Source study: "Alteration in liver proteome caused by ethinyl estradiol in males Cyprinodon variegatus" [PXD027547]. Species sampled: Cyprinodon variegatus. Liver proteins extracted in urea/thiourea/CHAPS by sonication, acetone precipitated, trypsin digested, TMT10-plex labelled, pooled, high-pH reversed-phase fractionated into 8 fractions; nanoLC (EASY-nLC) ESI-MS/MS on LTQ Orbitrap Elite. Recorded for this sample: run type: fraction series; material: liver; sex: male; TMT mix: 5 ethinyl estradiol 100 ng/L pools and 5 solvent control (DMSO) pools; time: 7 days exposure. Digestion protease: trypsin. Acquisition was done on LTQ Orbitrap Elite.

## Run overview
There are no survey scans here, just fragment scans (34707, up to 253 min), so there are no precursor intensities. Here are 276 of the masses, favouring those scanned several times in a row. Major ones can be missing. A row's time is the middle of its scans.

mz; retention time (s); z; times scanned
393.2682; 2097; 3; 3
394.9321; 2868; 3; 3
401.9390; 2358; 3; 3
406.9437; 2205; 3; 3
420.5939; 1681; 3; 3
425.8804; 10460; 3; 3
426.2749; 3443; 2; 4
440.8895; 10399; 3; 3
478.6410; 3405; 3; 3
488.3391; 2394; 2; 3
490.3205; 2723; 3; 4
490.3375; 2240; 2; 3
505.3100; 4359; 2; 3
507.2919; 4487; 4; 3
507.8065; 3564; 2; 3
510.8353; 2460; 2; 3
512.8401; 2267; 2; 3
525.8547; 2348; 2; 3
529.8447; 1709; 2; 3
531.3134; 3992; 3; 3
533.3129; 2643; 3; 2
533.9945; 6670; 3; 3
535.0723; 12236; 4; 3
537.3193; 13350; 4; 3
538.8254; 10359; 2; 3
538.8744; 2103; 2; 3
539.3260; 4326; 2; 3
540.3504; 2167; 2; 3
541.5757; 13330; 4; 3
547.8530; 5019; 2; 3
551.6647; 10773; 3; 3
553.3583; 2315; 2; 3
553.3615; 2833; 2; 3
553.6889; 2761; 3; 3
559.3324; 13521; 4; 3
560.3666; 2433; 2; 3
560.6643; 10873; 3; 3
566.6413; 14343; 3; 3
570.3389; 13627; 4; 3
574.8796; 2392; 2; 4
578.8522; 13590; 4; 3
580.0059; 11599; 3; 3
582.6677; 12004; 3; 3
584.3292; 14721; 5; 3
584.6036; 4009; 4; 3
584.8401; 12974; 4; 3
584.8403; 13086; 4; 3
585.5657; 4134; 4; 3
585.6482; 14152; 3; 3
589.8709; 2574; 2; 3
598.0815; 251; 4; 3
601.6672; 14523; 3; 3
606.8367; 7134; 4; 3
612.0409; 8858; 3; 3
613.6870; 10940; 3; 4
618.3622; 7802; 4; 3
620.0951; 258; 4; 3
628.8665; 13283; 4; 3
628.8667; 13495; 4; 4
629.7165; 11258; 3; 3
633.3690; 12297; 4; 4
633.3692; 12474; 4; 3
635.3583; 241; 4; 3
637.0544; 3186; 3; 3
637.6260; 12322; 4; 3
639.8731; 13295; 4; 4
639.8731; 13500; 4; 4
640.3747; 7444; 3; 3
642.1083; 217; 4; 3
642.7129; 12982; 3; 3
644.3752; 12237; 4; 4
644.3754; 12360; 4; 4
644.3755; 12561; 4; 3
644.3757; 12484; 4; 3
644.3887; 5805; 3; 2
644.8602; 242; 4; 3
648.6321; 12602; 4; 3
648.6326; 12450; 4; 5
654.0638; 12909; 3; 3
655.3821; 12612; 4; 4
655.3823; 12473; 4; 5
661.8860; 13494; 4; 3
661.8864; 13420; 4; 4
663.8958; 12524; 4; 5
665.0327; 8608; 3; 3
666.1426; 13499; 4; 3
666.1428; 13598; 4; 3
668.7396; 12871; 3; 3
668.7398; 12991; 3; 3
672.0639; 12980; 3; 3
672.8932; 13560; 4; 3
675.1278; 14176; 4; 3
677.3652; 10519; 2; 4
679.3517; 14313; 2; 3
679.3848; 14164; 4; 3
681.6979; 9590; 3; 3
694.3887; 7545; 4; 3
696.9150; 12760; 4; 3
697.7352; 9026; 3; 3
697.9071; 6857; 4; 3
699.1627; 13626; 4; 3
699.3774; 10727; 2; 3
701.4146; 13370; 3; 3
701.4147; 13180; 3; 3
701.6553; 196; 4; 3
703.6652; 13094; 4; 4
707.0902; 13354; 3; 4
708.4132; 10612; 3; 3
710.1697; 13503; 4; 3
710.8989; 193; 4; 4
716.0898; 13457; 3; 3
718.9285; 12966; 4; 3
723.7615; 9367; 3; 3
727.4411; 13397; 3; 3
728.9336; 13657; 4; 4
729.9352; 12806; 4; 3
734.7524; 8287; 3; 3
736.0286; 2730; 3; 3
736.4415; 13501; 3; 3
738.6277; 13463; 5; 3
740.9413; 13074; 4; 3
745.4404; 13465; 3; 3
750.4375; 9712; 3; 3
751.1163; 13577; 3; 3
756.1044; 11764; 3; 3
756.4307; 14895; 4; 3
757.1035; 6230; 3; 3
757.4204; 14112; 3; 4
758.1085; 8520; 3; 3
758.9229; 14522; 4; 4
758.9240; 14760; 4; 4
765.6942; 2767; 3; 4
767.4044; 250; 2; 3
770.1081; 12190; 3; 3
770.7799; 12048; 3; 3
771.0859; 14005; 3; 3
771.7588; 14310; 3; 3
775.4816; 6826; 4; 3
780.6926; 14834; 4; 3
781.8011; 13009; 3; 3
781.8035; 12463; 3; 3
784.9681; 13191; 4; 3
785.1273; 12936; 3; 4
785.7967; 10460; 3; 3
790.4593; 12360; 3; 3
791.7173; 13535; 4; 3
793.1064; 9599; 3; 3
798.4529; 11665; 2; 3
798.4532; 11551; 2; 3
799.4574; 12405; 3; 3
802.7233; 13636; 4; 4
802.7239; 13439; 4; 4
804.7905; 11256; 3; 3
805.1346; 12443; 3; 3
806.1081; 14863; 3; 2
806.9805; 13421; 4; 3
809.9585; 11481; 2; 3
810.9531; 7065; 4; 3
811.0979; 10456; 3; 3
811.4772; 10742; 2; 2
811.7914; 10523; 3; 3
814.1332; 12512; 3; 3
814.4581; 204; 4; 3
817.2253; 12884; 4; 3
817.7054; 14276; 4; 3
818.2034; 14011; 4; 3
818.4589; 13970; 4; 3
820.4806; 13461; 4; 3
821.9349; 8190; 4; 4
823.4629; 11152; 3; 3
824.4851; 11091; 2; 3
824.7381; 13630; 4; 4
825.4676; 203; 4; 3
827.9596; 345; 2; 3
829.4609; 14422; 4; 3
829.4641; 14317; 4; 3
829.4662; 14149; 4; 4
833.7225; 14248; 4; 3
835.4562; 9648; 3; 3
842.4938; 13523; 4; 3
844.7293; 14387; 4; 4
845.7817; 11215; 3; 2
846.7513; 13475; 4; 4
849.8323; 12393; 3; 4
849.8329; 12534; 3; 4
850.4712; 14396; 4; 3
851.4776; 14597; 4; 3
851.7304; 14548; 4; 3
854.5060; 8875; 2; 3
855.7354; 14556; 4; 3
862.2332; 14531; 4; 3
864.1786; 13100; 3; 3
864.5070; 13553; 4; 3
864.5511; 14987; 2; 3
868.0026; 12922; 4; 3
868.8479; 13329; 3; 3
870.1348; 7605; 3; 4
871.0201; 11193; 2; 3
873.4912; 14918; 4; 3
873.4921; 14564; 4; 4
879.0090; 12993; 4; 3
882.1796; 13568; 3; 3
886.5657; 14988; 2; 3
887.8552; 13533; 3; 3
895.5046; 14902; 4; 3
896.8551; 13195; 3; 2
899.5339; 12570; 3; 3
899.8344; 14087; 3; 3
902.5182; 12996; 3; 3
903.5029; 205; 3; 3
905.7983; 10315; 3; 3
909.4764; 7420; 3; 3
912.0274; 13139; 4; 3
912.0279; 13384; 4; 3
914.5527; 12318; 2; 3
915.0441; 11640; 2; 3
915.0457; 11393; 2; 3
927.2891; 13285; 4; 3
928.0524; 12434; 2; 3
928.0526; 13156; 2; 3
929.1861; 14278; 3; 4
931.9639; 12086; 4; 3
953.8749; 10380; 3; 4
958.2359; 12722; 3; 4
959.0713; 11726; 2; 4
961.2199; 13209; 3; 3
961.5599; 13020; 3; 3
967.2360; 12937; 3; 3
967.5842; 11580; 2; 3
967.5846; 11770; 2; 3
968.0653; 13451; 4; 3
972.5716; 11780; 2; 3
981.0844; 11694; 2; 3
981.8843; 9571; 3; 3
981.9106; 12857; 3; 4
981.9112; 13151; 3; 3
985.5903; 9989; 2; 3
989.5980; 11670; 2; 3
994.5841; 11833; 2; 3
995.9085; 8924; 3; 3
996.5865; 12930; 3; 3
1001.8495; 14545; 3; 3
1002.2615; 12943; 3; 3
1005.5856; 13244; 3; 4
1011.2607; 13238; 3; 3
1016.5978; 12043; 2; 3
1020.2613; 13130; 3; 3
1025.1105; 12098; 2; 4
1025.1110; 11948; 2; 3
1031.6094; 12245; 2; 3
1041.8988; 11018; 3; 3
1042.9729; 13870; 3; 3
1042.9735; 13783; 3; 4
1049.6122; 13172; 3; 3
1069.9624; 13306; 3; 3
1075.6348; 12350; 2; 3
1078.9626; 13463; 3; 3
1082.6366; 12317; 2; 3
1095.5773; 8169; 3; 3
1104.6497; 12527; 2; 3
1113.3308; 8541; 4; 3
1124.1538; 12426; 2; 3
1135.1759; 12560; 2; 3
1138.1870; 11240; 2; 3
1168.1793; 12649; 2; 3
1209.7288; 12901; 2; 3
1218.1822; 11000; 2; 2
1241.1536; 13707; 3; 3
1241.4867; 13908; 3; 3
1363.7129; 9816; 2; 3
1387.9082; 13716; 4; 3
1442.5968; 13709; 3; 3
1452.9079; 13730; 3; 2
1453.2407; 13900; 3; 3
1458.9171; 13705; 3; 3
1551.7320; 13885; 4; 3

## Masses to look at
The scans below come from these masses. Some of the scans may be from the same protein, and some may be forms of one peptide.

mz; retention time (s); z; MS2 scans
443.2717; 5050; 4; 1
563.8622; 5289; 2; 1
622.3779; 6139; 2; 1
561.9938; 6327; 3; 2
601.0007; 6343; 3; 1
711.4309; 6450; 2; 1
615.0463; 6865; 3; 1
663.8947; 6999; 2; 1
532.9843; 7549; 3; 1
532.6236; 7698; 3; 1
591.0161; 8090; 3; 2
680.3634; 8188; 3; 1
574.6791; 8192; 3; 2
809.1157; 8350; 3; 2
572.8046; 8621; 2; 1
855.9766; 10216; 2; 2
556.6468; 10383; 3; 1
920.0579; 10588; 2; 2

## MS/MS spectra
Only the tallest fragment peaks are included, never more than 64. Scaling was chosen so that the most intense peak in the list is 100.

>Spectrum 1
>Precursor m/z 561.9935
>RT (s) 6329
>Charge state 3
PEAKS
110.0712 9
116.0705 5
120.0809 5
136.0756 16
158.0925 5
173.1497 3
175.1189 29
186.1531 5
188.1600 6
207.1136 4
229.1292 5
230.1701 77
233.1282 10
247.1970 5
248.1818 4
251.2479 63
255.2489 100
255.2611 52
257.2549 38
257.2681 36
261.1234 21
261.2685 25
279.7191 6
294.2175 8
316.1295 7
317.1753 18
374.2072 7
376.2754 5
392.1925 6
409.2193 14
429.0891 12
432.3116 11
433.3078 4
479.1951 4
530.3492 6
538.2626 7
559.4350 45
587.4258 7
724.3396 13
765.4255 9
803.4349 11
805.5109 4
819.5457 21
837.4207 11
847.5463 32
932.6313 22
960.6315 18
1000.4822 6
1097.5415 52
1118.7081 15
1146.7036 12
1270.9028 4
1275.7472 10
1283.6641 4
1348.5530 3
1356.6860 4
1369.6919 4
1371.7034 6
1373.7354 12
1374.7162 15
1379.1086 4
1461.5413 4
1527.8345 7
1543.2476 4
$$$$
Peptide call: (+229.16)-K(+229.16)PYIWEYAR
Chance of being right: 99%
Could also be: nothing close
Fragment assignments: 175.1189 -> y1 | 409.2193 -> y3 | 538.2626 -> y4 | 724.3396 -> y5 | 837.4207 -> y6 | 1000.4822 -> y7 | 1097.5415 -> y8 | 587.4258 -> b1 | 294.2175 -> b1(2+) | 847.5463 -> b3 | 960.6315 -> b4 | 1146.7036 -> b5 | 1275.7472 -> b6 | 158.0925 -> y1-NH3 | 229.1292 -> y2-NH3 | 392.1925 -> y3-NH3 | 261.1234 -> y4-NH3(2+) | 559.4350 -> a1 | 819.5457 -> a3 | 932.6313 -> a4 | 1118.7081 -> a5 | 374.2072 -> internal PYI | 479.1951 -> internal WEY | 136.0756 -> immonium Y | 230.1701 -> cleaved tag

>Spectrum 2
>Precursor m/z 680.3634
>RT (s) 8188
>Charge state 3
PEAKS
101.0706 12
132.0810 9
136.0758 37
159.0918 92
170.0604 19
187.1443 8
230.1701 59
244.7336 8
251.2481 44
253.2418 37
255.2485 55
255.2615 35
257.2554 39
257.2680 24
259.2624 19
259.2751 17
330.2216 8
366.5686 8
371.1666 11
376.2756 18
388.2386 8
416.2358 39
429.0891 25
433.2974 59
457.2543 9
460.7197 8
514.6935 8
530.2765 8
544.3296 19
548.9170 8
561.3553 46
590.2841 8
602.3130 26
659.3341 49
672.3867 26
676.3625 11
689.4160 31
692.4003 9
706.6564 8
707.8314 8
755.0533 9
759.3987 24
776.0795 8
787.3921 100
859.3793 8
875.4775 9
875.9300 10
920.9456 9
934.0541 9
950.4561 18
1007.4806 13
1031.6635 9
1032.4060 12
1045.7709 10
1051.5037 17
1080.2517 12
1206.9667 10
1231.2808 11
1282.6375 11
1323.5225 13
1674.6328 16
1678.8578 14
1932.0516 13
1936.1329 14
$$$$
Peptide call: (+229.16)-GEWGQYTLWQQGK(+229.16)
Chance of being right: 99%
Could also be: nothing close
Fragment assignments: 376.2756 -> y1 | 433.2974 -> y2 | 561.3553 -> y3 | 689.4160 -> y4 | 416.2358 -> b2 | 602.3130 -> b3 | 659.3341 -> b4 | 787.3921 -> b5 | 950.4561 -> b6 | 1051.5037 -> b7 | 544.3296 -> y3-NH3 | 672.3867 -> y4-NH3 | 388.2386 -> a2 | 759.3987 -> a5 | 101.0706 -> immonium Q | 136.0758 -> immonium Y | 159.0918 -> immonium W | 230.1701 -> cleaved tag

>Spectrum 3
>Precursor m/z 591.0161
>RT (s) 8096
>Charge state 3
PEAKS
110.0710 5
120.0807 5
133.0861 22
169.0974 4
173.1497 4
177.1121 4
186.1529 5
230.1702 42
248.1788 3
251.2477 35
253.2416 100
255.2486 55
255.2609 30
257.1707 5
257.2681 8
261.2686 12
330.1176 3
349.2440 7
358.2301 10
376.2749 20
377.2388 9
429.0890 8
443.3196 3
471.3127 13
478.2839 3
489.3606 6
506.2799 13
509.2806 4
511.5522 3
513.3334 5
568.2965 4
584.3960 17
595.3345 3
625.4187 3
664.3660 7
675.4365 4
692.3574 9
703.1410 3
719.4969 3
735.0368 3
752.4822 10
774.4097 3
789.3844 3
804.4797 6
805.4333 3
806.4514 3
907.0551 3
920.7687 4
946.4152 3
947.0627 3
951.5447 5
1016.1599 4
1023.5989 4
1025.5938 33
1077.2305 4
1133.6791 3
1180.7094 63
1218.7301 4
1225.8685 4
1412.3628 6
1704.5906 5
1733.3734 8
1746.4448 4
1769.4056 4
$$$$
Peptide call: (+229.16)-QILPALMFDHK(+229.16)
Chance of being right: 90%
Could also be: nothing close
Fragment assignments: 376.2749 -> y1 | 513.3334 -> y2 | 257.1707 -> y2(2+) | 358.2301 -> b1 | 471.3127 -> b2 | 584.3960 -> b3 | 752.4822 -> b5 | 443.3196 -> a2 | 110.0710 -> immonium H | 120.0807 -> immonium F | 230.1702 -> cleaved tag

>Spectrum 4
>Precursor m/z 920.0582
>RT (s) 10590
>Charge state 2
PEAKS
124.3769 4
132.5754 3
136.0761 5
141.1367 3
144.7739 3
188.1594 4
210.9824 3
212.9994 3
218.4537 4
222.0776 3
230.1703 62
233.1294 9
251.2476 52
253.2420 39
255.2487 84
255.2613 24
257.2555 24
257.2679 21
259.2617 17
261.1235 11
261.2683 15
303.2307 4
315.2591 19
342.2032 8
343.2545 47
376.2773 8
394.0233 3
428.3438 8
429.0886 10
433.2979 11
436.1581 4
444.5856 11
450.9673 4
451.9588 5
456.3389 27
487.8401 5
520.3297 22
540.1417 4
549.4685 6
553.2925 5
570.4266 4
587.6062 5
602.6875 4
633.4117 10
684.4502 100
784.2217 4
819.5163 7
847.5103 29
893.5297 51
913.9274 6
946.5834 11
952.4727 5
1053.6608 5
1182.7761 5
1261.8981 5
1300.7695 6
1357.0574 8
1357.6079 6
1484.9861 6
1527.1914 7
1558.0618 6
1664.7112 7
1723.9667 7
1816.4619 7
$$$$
Peptide call: (+229.16)-LILDYVPYISGK(+229.16)
Chance of being right: 99%
Could also be: nothing close
Fragment assignments: 376.2773 -> y1 | 433.2979 -> y2 | 520.3297 -> y3 | 633.4117 -> y4 | 893.5297 -> y6 | 343.2545 -> b1 | 456.3389 -> b2 | 684.4502 -> b4 | 847.5103 -> b5 | 946.5834 -> b6 | 315.2591 -> a1 | 428.3438 -> a2 | 819.5163 -> a5 | 342.2032 -> internal ILD | 136.0761 -> immonium Y | 230.1703 -> cleaved tag

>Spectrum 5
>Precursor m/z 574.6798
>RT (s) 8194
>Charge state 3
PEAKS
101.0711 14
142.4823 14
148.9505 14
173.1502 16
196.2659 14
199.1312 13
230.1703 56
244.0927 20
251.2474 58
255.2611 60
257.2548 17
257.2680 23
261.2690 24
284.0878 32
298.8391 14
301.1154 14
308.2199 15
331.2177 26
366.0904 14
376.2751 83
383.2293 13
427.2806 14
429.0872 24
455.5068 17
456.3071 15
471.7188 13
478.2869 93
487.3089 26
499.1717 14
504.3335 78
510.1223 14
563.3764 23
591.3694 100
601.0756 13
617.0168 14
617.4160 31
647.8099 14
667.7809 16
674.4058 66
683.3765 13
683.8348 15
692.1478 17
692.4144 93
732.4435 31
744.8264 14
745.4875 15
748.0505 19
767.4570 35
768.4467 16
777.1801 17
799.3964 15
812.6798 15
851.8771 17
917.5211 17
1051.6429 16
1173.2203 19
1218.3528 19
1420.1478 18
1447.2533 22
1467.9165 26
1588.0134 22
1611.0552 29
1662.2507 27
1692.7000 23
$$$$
Peptide call: (+229.16)-TFITLGQDLQK(+229.16)
Chance of being right: 99%
Could also be: nothing close
Fragment assignments: 376.2751 -> y1 | 504.3335 -> y2 | 617.4160 -> y3 | 732.4435 -> y4 | 917.5211 -> y6 | 331.2177 -> b1 | 478.2869 -> b2 | 591.3694 -> b3 | 692.4144 -> b4 | 487.3089 -> y2-NH3 | 674.4058 -> b4-H2O | 563.3764 -> a3 | 301.1154 -> internal GQD | 101.0711 -> immonium Q | 230.1703 -> cleaved tag

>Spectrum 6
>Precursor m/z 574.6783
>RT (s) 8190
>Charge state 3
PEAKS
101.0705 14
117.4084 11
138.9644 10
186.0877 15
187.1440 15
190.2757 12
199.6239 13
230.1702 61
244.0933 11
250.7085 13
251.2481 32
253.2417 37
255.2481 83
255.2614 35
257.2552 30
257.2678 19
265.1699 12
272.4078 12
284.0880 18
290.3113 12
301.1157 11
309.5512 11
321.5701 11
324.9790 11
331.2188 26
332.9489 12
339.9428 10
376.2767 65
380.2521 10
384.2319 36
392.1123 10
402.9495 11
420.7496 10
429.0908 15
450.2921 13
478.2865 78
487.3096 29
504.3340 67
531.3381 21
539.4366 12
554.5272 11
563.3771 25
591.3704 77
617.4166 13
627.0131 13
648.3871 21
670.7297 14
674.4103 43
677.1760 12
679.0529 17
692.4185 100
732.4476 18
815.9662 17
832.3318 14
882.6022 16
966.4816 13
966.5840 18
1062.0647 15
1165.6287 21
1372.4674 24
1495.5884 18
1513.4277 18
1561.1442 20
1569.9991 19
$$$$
The same precursor as scan 5 and at about the same time. Shared peaks include scan 5's b1, b2, b3, b4, y1, y2, y3 and y4.
Peptide call: (+229.16)-TFITLGQDLQK(+229.16)
Chance of being right: 99%
Could also be: nothing close
Fragment assignments: 376.2767 -> y1 | 504.3340 -> y2 | 617.4166 -> y3 | 732.4476 -> y4 | 331.2188 -> b1 | 478.2865 -> b2 | 591.3704 -> b3 | 692.4185 -> b4 | 487.3096 -> y2-NH3 | 674.4103 -> b4-H2O | 450.2921 -> a2 | 563.3771 -> a3 | 301.1157 -> internal GQD | 101.0705 -> immonium Q | 230.1702 -> cleaved tag

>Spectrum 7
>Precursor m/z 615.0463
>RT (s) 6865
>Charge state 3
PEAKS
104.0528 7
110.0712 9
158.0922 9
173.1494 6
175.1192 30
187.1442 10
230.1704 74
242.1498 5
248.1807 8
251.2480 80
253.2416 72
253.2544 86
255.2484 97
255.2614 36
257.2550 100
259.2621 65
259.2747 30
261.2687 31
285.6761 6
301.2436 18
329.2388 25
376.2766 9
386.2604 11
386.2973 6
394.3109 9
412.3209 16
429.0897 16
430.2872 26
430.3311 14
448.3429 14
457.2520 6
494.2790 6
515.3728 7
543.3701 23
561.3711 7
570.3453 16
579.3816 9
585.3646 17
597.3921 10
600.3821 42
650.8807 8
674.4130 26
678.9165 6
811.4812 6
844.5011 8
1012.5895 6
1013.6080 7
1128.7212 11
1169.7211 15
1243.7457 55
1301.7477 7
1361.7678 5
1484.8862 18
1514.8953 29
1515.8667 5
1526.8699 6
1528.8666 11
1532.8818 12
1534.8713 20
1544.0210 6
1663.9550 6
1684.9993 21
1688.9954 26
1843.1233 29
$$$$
Peptide call: (+229.16)-VTIMPK(+229.16)DIQLAR
Chance of being right: 99%
Could also be: nothing close
Fragment assignments: 175.1192 -> y1 | 600.3821 -> y5 | 1169.7211 -> y8 | 585.3646 -> y8(2+) | 650.8807 -> y9(2+) | 1514.8953 -> y11 | 329.2388 -> b1 | 430.2872 -> b2 | 543.3701 -> b3 | 674.4130 -> b4 | 1128.7212 -> b6 | 1243.7457 -> b7 | 678.9165 -> b8(2+) | 1484.8862 -> b9 | 158.0922 -> y1-NH3 | 301.2436 -> a1 | 515.3728 -> a3 | 1843.1233 -> parent | 570.3453 -> internal PK(+229.16)D | 104.0528 -> immonium M | 230.1704 -> cleaved tag

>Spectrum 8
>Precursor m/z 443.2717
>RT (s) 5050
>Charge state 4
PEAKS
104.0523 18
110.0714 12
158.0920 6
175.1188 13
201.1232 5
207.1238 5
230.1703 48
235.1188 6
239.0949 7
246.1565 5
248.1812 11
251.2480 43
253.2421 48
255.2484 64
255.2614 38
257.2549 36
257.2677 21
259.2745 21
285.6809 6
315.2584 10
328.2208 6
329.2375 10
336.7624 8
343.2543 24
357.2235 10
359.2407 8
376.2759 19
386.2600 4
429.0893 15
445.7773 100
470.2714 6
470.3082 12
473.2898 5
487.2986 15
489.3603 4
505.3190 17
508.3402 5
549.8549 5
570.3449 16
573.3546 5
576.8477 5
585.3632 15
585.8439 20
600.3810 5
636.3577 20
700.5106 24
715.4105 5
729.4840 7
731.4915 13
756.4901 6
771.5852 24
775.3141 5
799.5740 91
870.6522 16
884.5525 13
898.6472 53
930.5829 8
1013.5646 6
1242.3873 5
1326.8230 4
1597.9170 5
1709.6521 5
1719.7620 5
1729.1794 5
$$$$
Compared with scan 7, this peptide measures about 73.06 Da lighter. Shared peaks include that scan's y1, y5 and y8(2+). Moved by the same mass: scan 7's b2 to 357.2235 (b3 here), b3 to 470.3082 (b4 here).
Peptide call: RVTIMPK(+229.16)DIQLAR
Chance of being right: 90%
Could also be: nothing close
Fragment assignments: 175.1188 -> y1 | 246.1565 -> y2 | 359.2407 -> y3 | 487.2986 -> y4 | 600.3810 -> y5 | 715.4105 -> y6 | 585.3632 -> y8(2+) | 357.2235 -> b3 | 470.3082 -> b4 | 585.8439 -> b8(2+) | 158.0920 -> y1-NH3 | 470.2714 -> y4-NH3 | 576.8477 -> b8-H2O(2+) | 104.0523 -> immonium M | 230.1703 -> cleaved tag

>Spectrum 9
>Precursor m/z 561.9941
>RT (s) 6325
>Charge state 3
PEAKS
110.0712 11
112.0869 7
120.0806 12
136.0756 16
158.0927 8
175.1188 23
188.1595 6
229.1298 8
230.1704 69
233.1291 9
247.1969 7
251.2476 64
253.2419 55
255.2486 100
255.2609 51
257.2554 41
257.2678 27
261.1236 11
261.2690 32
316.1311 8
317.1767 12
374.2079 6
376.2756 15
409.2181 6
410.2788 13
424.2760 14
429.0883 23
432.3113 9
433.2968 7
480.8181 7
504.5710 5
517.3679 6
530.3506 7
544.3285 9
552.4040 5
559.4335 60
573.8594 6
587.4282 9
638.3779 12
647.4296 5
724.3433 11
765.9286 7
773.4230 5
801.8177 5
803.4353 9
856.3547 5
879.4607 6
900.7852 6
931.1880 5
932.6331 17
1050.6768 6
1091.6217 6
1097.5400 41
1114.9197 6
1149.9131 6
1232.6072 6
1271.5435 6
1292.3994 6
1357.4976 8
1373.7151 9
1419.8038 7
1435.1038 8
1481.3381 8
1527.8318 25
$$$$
Same precursor as scan 1 and at about the same time. Shared peaks include scan 1's b1, y1, y3, y5 and y8.
Peptide call: (+229.16)-K(+229.16)PYIWEYAR
Chance of being right: 98%
Could also be: nothing close
Fragment assignments: 175.1188 -> y1 | 409.2181 -> y3 | 724.3433 -> y5 | 1097.5400 -> y8 | 587.4282 -> b1 | 424.2760 -> b3(2+) | 480.8181 -> b4(2+) | 573.8594 -> b5(2+) | 638.3779 -> b6(2+) | 158.0927 -> y1-NH3 | 229.1298 -> y2-NH3 | 261.1236 -> y4-NH3(2+) | 559.4335 -> a1 | 374.2079 -> internal PYI | 112.0869 -> immonium R-NH3 | 136.0756 -> immonium Y | 230.1704 -> cleaved tag

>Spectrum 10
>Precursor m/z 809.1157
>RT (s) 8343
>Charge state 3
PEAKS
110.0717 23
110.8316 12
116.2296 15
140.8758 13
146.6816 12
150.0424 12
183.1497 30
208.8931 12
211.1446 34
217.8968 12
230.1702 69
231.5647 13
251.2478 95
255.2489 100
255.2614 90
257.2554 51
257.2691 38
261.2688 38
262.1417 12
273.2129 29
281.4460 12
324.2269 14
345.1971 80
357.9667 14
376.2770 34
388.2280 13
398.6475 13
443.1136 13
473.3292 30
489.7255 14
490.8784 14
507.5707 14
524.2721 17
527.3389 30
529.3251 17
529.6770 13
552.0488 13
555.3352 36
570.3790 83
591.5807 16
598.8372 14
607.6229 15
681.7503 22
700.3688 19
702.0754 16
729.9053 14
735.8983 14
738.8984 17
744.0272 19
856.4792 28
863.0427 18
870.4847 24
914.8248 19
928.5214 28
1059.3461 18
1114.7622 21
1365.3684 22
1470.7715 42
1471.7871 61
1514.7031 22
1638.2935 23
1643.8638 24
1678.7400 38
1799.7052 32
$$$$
Peptide call: (+229.16)-DPLLMGVPSSDNPFRPPK(+229.16)
Chance of being right: 90%
Could also be: nothing close
Fragment assignments: 376.2770 -> y1 | 473.3292 -> y2 | 570.3790 -> y3 | 1470.7715 -> y11 | 735.8983 -> y11(2+) | 345.1971 -> b1 | 555.3352 -> b3 | 856.4792 -> b6 | 527.3389 -> a3 | 324.2269 -> internal PLL | 230.1702 -> cleaved tag | 1471.7871 -> y11 13C

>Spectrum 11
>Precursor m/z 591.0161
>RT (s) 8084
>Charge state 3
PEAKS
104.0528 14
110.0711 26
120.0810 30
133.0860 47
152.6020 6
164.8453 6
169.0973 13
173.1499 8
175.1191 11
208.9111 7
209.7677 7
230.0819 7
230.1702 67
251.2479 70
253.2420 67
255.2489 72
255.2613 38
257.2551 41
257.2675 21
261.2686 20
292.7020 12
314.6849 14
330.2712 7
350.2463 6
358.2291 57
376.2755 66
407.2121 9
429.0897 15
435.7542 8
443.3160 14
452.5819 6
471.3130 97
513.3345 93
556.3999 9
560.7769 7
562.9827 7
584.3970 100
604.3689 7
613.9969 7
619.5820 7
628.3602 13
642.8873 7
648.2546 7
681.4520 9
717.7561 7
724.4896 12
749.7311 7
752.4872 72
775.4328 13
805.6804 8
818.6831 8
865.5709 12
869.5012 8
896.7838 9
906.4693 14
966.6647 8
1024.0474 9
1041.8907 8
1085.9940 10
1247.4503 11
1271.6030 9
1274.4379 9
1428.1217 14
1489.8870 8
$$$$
The same precursor as scan 3 and at about the same time. The peaks in common include that scan's b1, b2, b3, b5, y1 and y2.
Peptide call: (+229.16)-QILPALMFDHK(+229.16)
Chance of being right: 99%
Could also be: nothing close
Fragment assignments: 376.2755 -> y1 | 513.3345 -> y2 | 628.3602 -> y3 | 314.6849 -> y3(2+) | 775.4328 -> y4 | 906.4693 -> y5 | 358.2291 -> b1 | 471.3130 -> b2 | 584.3970 -> b3 | 681.4520 -> b4 | 752.4872 -> b5 | 865.5709 -> b6 | 443.3160 -> a2 | 556.3999 -> a3 | 724.4896 -> a5 | 169.0973 -> internal PA | 104.0528 -> immonium M | 110.0711 -> immonium H | 120.0810 -> immonium F | 230.1702 -> cleaved tag

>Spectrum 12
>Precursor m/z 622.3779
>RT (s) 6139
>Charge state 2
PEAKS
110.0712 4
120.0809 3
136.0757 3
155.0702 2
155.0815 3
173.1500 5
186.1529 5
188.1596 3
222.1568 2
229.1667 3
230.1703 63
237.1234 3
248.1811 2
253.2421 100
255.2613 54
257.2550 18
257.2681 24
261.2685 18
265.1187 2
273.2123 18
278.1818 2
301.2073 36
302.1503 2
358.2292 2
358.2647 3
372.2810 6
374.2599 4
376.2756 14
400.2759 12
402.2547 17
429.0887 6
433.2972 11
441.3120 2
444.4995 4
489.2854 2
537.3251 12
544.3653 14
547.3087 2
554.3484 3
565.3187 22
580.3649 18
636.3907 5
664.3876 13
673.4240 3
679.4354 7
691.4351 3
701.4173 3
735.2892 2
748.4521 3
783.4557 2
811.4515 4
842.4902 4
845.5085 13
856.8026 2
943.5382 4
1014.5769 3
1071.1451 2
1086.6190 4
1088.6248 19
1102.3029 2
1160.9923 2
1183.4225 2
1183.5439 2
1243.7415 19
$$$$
Peptide call: (+229.16)-ATYVFGK(+229.16)
Chance of being right: 99%
Could also be: nothing close
Fragment assignments: 376.2756 -> y1 | 433.2972 -> y2 | 580.3649 -> y3 | 679.4354 -> y4 | 842.4902 -> y5 | 943.5382 -> y6 | 301.2073 -> b1 | 402.2547 -> b2 | 565.3187 -> b3 | 664.3876 -> b4 | 811.4515 -> b5 | 358.2647 -> y1-H2O | 547.3087 -> b3-H2O | 273.2123 -> a1 | 374.2599 -> a2 | 537.3251 -> a3 | 636.3907 -> a4 | 783.4557 -> a5 | 1243.7415 -> parent | 120.0809 -> immonium F | 136.0757 -> immonium Y | 230.1703 -> cleaved tag

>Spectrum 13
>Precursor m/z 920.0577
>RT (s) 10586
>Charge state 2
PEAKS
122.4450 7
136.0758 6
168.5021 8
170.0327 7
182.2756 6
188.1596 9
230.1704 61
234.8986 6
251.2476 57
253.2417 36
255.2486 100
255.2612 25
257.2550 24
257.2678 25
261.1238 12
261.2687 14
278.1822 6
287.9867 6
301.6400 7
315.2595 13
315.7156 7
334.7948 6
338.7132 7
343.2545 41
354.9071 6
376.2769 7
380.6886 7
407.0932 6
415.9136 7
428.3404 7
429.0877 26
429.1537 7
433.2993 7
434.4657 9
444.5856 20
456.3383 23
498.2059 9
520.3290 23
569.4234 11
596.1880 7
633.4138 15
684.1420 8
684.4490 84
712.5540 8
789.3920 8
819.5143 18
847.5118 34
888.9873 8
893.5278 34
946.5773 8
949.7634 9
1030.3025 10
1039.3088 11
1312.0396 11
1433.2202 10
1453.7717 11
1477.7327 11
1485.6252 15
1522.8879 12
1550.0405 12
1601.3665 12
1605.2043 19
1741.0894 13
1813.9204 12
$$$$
The same precursor as scan 4 and at about the same time. Recurring here: scan 4's b4, b5, b6, y1, y2, y3, y4 and y6.
Peptide call: (+229.16)-LILDYVPYISGK(+229.16)
Chance of being right: 99%
Could also be: nothing close
Fragment assignments: 376.2769 -> y1 | 433.2993 -> y2 | 520.3290 -> y3 | 633.4138 -> y4 | 893.5278 -> y6 | 343.2545 -> b1 | 456.3383 -> b2 | 569.4234 -> b3 | 684.4490 -> b4 | 847.5118 -> b5 | 946.5773 -> b6 | 315.2595 -> a1 | 428.3404 -> a2 | 819.5143 -> a5 | 136.0758 -> immonium Y | 230.1704 -> cleaved tag

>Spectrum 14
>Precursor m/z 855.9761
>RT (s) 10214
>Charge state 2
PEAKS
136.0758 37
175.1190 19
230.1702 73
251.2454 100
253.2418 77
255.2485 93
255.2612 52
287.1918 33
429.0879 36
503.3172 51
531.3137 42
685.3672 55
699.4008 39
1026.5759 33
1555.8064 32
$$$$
Peptide call: (+229.16)-GPFPAVLDLYAYR
Chance of being right: 90%
Could also be: nothing close
Fragment assignments: 175.1190 -> y1 | 685.3672 -> y5 | 287.1918 -> b1 | 531.3137 -> b3 | 699.4008 -> b5 | 1026.5759 -> b8 | 503.3172 -> a3 | 136.0758 -> immonium Y | 230.1702 -> cleaved tag

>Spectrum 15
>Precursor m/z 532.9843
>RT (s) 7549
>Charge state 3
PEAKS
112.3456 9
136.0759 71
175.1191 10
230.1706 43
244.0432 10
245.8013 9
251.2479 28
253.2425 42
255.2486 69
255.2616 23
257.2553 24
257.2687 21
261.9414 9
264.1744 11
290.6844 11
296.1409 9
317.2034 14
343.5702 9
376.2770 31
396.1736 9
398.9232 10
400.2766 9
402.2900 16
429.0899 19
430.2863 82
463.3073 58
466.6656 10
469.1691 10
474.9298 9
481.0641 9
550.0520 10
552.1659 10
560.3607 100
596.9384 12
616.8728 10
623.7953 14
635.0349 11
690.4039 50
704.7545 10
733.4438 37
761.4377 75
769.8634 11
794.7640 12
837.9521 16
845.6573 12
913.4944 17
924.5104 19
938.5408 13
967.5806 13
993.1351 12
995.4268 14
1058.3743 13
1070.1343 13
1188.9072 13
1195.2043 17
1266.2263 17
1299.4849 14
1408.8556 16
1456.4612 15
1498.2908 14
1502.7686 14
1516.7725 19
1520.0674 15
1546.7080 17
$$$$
Peptide call: not identified

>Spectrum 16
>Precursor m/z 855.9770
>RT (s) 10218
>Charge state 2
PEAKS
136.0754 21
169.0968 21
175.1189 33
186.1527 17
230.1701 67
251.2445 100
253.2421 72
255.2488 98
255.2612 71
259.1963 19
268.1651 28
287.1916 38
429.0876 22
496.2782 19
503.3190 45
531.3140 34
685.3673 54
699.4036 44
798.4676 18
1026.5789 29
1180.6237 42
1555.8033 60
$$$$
Same precursor as scan 14 and at about the same time. The peaks in common include scan 14's b1, b3, b5, b8, y1 and y5.
Peptide call: (+229.16)-GPFPAVLDLYAYR
Chance of being right: 99%
Could also be: nothing close
Fragment assignments: 175.1189 -> y1 | 685.3673 -> y5 | 1180.6237 -> y10 | 287.1916 -> b1 | 531.3140 -> b3 | 699.4036 -> b5 | 798.4676 -> b6 | 1026.5789 -> b8 | 259.1963 -> a1 | 503.3190 -> a3 | 268.1651 -> internal PAV | 496.2782 -> internal PAVLD | 136.0754 -> immonium Y | 230.1701 -> cleaved tag

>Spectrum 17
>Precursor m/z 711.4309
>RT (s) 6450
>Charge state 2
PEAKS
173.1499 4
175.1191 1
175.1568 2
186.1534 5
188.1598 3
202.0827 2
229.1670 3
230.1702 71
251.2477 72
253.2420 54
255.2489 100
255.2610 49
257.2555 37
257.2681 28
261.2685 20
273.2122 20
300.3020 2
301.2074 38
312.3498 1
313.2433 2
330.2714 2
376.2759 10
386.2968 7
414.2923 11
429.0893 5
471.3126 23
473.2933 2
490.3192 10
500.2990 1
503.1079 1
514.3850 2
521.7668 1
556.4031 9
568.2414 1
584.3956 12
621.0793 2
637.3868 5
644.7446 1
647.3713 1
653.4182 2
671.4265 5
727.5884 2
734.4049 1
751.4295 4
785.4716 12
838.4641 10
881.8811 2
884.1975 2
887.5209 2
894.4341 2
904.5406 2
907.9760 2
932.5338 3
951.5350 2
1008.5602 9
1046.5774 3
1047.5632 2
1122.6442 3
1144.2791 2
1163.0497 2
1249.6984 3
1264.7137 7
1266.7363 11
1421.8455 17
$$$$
Peptide call: (+229.16)-AIGISNFNK(+229.16)
Chance of being right: 99%
Could also be: nothing close
Fragment assignments: 376.2759 -> y1 | 490.3192 -> y2 | 637.3868 -> y3 | 751.4295 -> y4 | 838.4641 -> y5 | 951.5350 -> y6 | 1008.5602 -> y7 | 301.2074 -> b1 | 414.2923 -> b2 | 471.3126 -> b3 | 584.3956 -> b4 | 671.4265 -> b5 | 785.4716 -> b6 | 932.5338 -> b7 | 1046.5774 -> b8 | 473.2933 -> y2-NH3 | 734.4049 -> y4-NH3 | 653.4182 -> b5-H2O | 273.2122 -> a1 | 386.2968 -> a2 | 556.4031 -> a4 | 904.5406 -> a7 | 1421.8455 -> parent | 230.1702 -> cleaved tag

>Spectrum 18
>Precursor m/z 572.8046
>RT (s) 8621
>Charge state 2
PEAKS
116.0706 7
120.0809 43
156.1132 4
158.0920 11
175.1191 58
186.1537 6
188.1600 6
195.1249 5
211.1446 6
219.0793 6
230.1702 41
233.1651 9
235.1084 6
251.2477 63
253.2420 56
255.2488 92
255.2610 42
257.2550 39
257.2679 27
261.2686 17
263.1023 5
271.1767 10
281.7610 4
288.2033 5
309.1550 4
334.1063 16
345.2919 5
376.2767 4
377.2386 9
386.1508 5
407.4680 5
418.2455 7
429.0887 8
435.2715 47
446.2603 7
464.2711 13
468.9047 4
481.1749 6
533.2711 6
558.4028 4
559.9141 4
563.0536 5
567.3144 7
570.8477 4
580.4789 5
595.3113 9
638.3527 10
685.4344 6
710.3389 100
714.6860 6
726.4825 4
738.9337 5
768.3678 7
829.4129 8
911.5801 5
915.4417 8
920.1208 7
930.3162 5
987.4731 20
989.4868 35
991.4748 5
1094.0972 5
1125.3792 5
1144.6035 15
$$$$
Peptide call: (+229.16)-FSMDFLR
Chance of being right: 98%
Could also be: nothing close
Fragment assignments: 175.1191 -> y1 | 288.2033 -> y2 | 435.2715 -> y3 | 768.3678 -> y6 | 377.2386 -> b1 | 464.2711 -> b2 | 595.3113 -> b3 | 710.3389 -> b4 | 158.0920 -> y1-NH3 | 271.1767 -> y2-NH3 | 418.2455 -> y3-NH3 | 533.2711 -> y4-NH3 | 446.2603 -> b2-H2O | 567.3144 -> a3 | 1144.6035 -> parent | 334.1063 -> internal SMD | 481.1749 -> internal SMDF | 120.0809 -> immonium F | 230.1702 -> cleaved tag

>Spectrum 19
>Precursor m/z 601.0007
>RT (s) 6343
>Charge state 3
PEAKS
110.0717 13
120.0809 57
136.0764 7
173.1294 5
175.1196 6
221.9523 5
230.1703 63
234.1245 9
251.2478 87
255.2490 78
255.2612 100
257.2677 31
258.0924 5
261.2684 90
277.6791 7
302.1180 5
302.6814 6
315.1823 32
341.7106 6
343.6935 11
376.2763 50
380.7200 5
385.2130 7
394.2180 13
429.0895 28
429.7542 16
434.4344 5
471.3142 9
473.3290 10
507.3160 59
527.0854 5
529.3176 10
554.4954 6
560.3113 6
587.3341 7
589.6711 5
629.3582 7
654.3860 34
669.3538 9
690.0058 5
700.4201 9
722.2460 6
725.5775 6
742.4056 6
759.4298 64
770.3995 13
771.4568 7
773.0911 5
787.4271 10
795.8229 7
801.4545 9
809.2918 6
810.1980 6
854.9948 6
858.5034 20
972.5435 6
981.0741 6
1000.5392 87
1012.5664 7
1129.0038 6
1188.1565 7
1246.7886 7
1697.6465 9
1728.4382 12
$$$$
Peptide call: (+229.16)-RQDGTVNFFMK(+229.16)
Chance of being right: 99%
Could also be: nothing close
Fragment assignments: 376.2763 -> y1 | 507.3160 -> y2 | 654.3860 -> y3 | 801.4545 -> y4 | 629.3582 -> b3 | 315.1823 -> b3(2+) | 343.6935 -> b4(2+) | 787.4271 -> b5 | 394.2180 -> b5(2+) | 1000.5392 -> b7 | 669.3538 -> b4-NH3 | 770.3995 -> b5-NH3 | 385.2130 -> b5-H2O(2+) | 759.4298 -> a5 | 972.5435 -> a7 | 120.0809 -> immonium F | 230.1703 -> cleaved tag

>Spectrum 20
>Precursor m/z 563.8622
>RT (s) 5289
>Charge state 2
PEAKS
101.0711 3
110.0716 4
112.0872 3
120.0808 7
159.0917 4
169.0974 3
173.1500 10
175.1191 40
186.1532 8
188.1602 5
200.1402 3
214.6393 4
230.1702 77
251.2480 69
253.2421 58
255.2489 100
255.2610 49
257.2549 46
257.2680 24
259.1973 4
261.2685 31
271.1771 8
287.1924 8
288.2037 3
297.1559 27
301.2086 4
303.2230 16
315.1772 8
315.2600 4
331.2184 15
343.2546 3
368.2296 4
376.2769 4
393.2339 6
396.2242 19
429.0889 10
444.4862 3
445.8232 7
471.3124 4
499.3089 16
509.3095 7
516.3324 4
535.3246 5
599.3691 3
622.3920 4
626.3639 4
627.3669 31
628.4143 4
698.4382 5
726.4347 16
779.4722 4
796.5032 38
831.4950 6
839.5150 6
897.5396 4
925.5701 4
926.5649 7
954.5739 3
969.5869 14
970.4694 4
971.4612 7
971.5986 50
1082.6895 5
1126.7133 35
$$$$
Peptide call: (+229.16)-TPAQVLIR
Chance of being right: 85%
Could also be: (+229.16)-TPAQVLLR - 15%
These differ only by I and L, which have the same mass.
Fragment assignments (best match): 175.1191 -> y1 | 288.2037 -> y2 | 628.4143 -> y5 | 796.5032 -> y7 | 331.2184 -> b1 | 499.3089 -> b3 | 627.3669 -> b4 | 726.4347 -> b5 | 839.5150 -> b6 | 271.1771 -> y2-NH3 | 779.4722 -> y7-NH3 | 303.2230 -> a1 | 471.3124 -> a3 | 599.3691 -> a4 | 698.4382 -> a5 | 1126.7133 -> parent | 297.1559 -> internal PAQ | 396.2242 -> internal PAQV | 509.3095 -> internal PAQVL | 622.3920 -> internal PAQVLI | 101.0711 -> immonium Q | 112.0872 -> immonium R-NH3 | 230.1702 -> cleaved tag

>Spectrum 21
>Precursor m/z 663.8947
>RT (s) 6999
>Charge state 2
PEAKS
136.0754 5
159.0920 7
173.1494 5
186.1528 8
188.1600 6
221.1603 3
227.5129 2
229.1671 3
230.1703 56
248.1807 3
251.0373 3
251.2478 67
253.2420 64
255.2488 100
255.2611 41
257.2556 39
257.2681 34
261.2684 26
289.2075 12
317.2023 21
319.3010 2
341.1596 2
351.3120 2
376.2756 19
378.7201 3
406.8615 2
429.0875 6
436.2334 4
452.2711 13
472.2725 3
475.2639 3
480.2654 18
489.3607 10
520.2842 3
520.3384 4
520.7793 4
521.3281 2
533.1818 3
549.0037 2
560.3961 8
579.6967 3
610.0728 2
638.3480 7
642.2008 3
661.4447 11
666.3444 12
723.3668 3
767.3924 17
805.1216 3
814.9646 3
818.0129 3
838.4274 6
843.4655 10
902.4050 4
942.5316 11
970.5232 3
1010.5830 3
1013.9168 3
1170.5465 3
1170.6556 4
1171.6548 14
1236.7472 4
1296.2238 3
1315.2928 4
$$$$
Peptide call: (+229.16)-SYWTALK(+229.16)
Chance of being right: 99%
Could also be: nothing close
Fragment assignments: 376.2756 -> y1 | 489.3607 -> y2 | 560.3961 -> y3 | 661.4447 -> y4 | 1010.5830 -> y6 | 317.2023 -> b1 | 480.2654 -> b2 | 666.3444 -> b3 | 767.3924 -> b4 | 838.4274 -> b5 | 289.2075 -> a1 | 452.2711 -> a2 | 638.3480 -> a3 | 136.0754 -> immonium Y | 159.0920 -> immonium W | 230.1703 -> cleaved tag

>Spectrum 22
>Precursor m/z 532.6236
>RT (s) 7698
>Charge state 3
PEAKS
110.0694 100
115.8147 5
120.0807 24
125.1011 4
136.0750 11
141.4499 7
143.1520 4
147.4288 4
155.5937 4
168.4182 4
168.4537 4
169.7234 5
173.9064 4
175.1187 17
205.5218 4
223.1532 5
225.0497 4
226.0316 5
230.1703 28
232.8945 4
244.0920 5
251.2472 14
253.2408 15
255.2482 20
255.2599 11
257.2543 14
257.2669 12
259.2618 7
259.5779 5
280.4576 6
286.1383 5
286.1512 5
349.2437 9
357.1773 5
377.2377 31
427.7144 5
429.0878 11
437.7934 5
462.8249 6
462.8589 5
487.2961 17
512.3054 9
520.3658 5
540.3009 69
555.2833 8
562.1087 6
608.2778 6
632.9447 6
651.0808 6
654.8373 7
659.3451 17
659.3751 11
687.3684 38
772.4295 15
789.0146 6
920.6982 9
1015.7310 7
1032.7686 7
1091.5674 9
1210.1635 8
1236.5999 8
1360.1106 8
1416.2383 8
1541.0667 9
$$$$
Peptide call: (+229.16)-FYFHLGDALQR
Chance of being right: 99%
Could also be: nothing close
Fragment assignments: 175.1187 -> y1 | 487.2961 -> y4 | 659.3451 -> y6 | 772.4295 -> y7 | 377.2377 -> b1 | 540.3009 -> b2 | 687.3684 -> b3 | 555.2833 -> b7(2+) | 286.1512 -> y2-NH3 | 349.2437 -> a1 | 512.3054 -> a2 | 659.3751 -> a3 | 244.0920 -> internal GDA | 286.1383 -> internal LGD | 357.1773 -> internal LGDA | 110.0694 -> immonium H | 120.0807 -> immonium F | 136.0750 -> immonium Y | 230.1703 -> cleaved tag

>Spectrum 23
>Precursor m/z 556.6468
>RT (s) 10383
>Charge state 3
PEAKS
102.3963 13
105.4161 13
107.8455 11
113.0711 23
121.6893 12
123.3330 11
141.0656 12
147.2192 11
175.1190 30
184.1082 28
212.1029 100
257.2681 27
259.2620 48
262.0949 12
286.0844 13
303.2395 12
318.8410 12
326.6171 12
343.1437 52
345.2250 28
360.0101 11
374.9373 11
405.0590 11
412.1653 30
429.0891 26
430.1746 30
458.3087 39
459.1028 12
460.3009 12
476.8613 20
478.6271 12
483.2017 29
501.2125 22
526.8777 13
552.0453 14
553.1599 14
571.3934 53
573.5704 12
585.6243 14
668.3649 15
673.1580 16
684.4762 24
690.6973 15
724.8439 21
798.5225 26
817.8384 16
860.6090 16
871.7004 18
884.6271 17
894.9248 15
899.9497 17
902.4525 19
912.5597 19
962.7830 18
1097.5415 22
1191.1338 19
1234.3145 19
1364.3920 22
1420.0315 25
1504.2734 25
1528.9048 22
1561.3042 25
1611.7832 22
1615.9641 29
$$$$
Peptide call: unknown

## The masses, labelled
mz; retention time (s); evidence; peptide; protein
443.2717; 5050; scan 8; RVTIMPK(+229.16)DIQLAR; Core Histone H2A/H2B/H3 domain-containing protein (A0A3Q2DFY3)
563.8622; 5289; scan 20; (+229.16)-TPAQVLIR; aldose reductase (A0A3Q2GBM1)
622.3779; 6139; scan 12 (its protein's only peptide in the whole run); (+229.16)-ATYVFGK(+229.16); Macroglobulin domain-containing protein (A0A3Q2DDH6) (rests on one peptide)
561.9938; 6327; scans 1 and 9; (+229.16)-K(+229.16)PYIWEYAR; Bifunctional glutamate/proline--tRNA ligase (A0A3Q2GC26)
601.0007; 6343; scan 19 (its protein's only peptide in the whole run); (+229.16)-RQDGTVNFFMK(+229.16); Microfibril associated protein 4 (A0A3Q2DUB7) (rests on one peptide)
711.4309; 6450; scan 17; (+229.16)-AIGISNFNK(+229.16); aldose reductase (A0A3Q2GBM1)
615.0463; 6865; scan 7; (+229.16)-VTIMPK(+229.16)DIQLAR; Core Histone H2A/H2B/H3 domain-containing protein (A0A3Q2DFY3)
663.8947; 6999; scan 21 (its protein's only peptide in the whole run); (+229.16)-SYWTALK(+229.16); Peroxisomal membrane protein 2 (A0A3Q2DR76) (rests on one peptide)
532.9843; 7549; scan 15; not assigned; -
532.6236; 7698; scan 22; (+229.16)-FYFHLGDALQR; Un-named hu7910 (A0A3Q2CVJ3)
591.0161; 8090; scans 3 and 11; (+229.16)-QILPALMFDHK(+229.16); Acyl-coenzyme A thioesterase 1-like (A0A3Q2CSJ8)
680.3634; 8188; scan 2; (+229.16)-GEWGQYTLWQQGK(+229.16); Un-named hu7910 (A0A3Q2CVJ3)
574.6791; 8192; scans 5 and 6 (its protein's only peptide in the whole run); (+229.16)-TFITLGQDLQK(+229.16); Cell cycle associated protein 1b (A0A3Q2DHC6) (rests on one peptide)
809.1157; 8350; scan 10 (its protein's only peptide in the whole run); (+229.16)-DPLLMGVPSSDNPFRPPK(+229.16); Guanine nucleotide-binding protein subunit gamma (A0A3Q2GI43) (rests on one peptide)
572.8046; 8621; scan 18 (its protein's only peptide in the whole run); (+229.16)-FSMDFLR; Palmitoyl-protein thioesterase ABHD10, mitochondrial (A0A3Q2DA43) (rests on one peptide)
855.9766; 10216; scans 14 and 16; (+229.16)-GPFPAVLDLYAYR; Acyl-coenzyme A thioesterase 1-like (A0A3Q2CSJ8)
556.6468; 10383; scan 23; not assigned; -
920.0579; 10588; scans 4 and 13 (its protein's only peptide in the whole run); (+229.16)-LILDYVPYISGK(+229.16); Ubiquinol-cytochrome c reductase, complex III subunit XI (A0A3Q2EGX1) (rests on one peptide)

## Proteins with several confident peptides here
- Scans 2 and 22: 2 peptides of Un-named hu7910 (A0A3Q2CVJ3). These scans cover residues 258-268 and 354-366 of its 489 residues.
- Scans 3, 11, 14 and 16: 2 peptides of Acyl-coenzyme A thioesterase 1-like (A0A3Q2CSJ8). These scans cover residues 178-190 and 286-296 of its 436 residues.
- Scans 7 and 8: 2 peptides of Core Histone H2A/H2B/H3 domain-containing protein (A0A3Q2DFY3). These scans cover residues 153-165 of its 172 residues.
- Scans 17 and 20: 2 peptides of aldose reductase (A0A3Q2GBM1). These scans cover residues 156-164 and 244-251 of its 316 residues.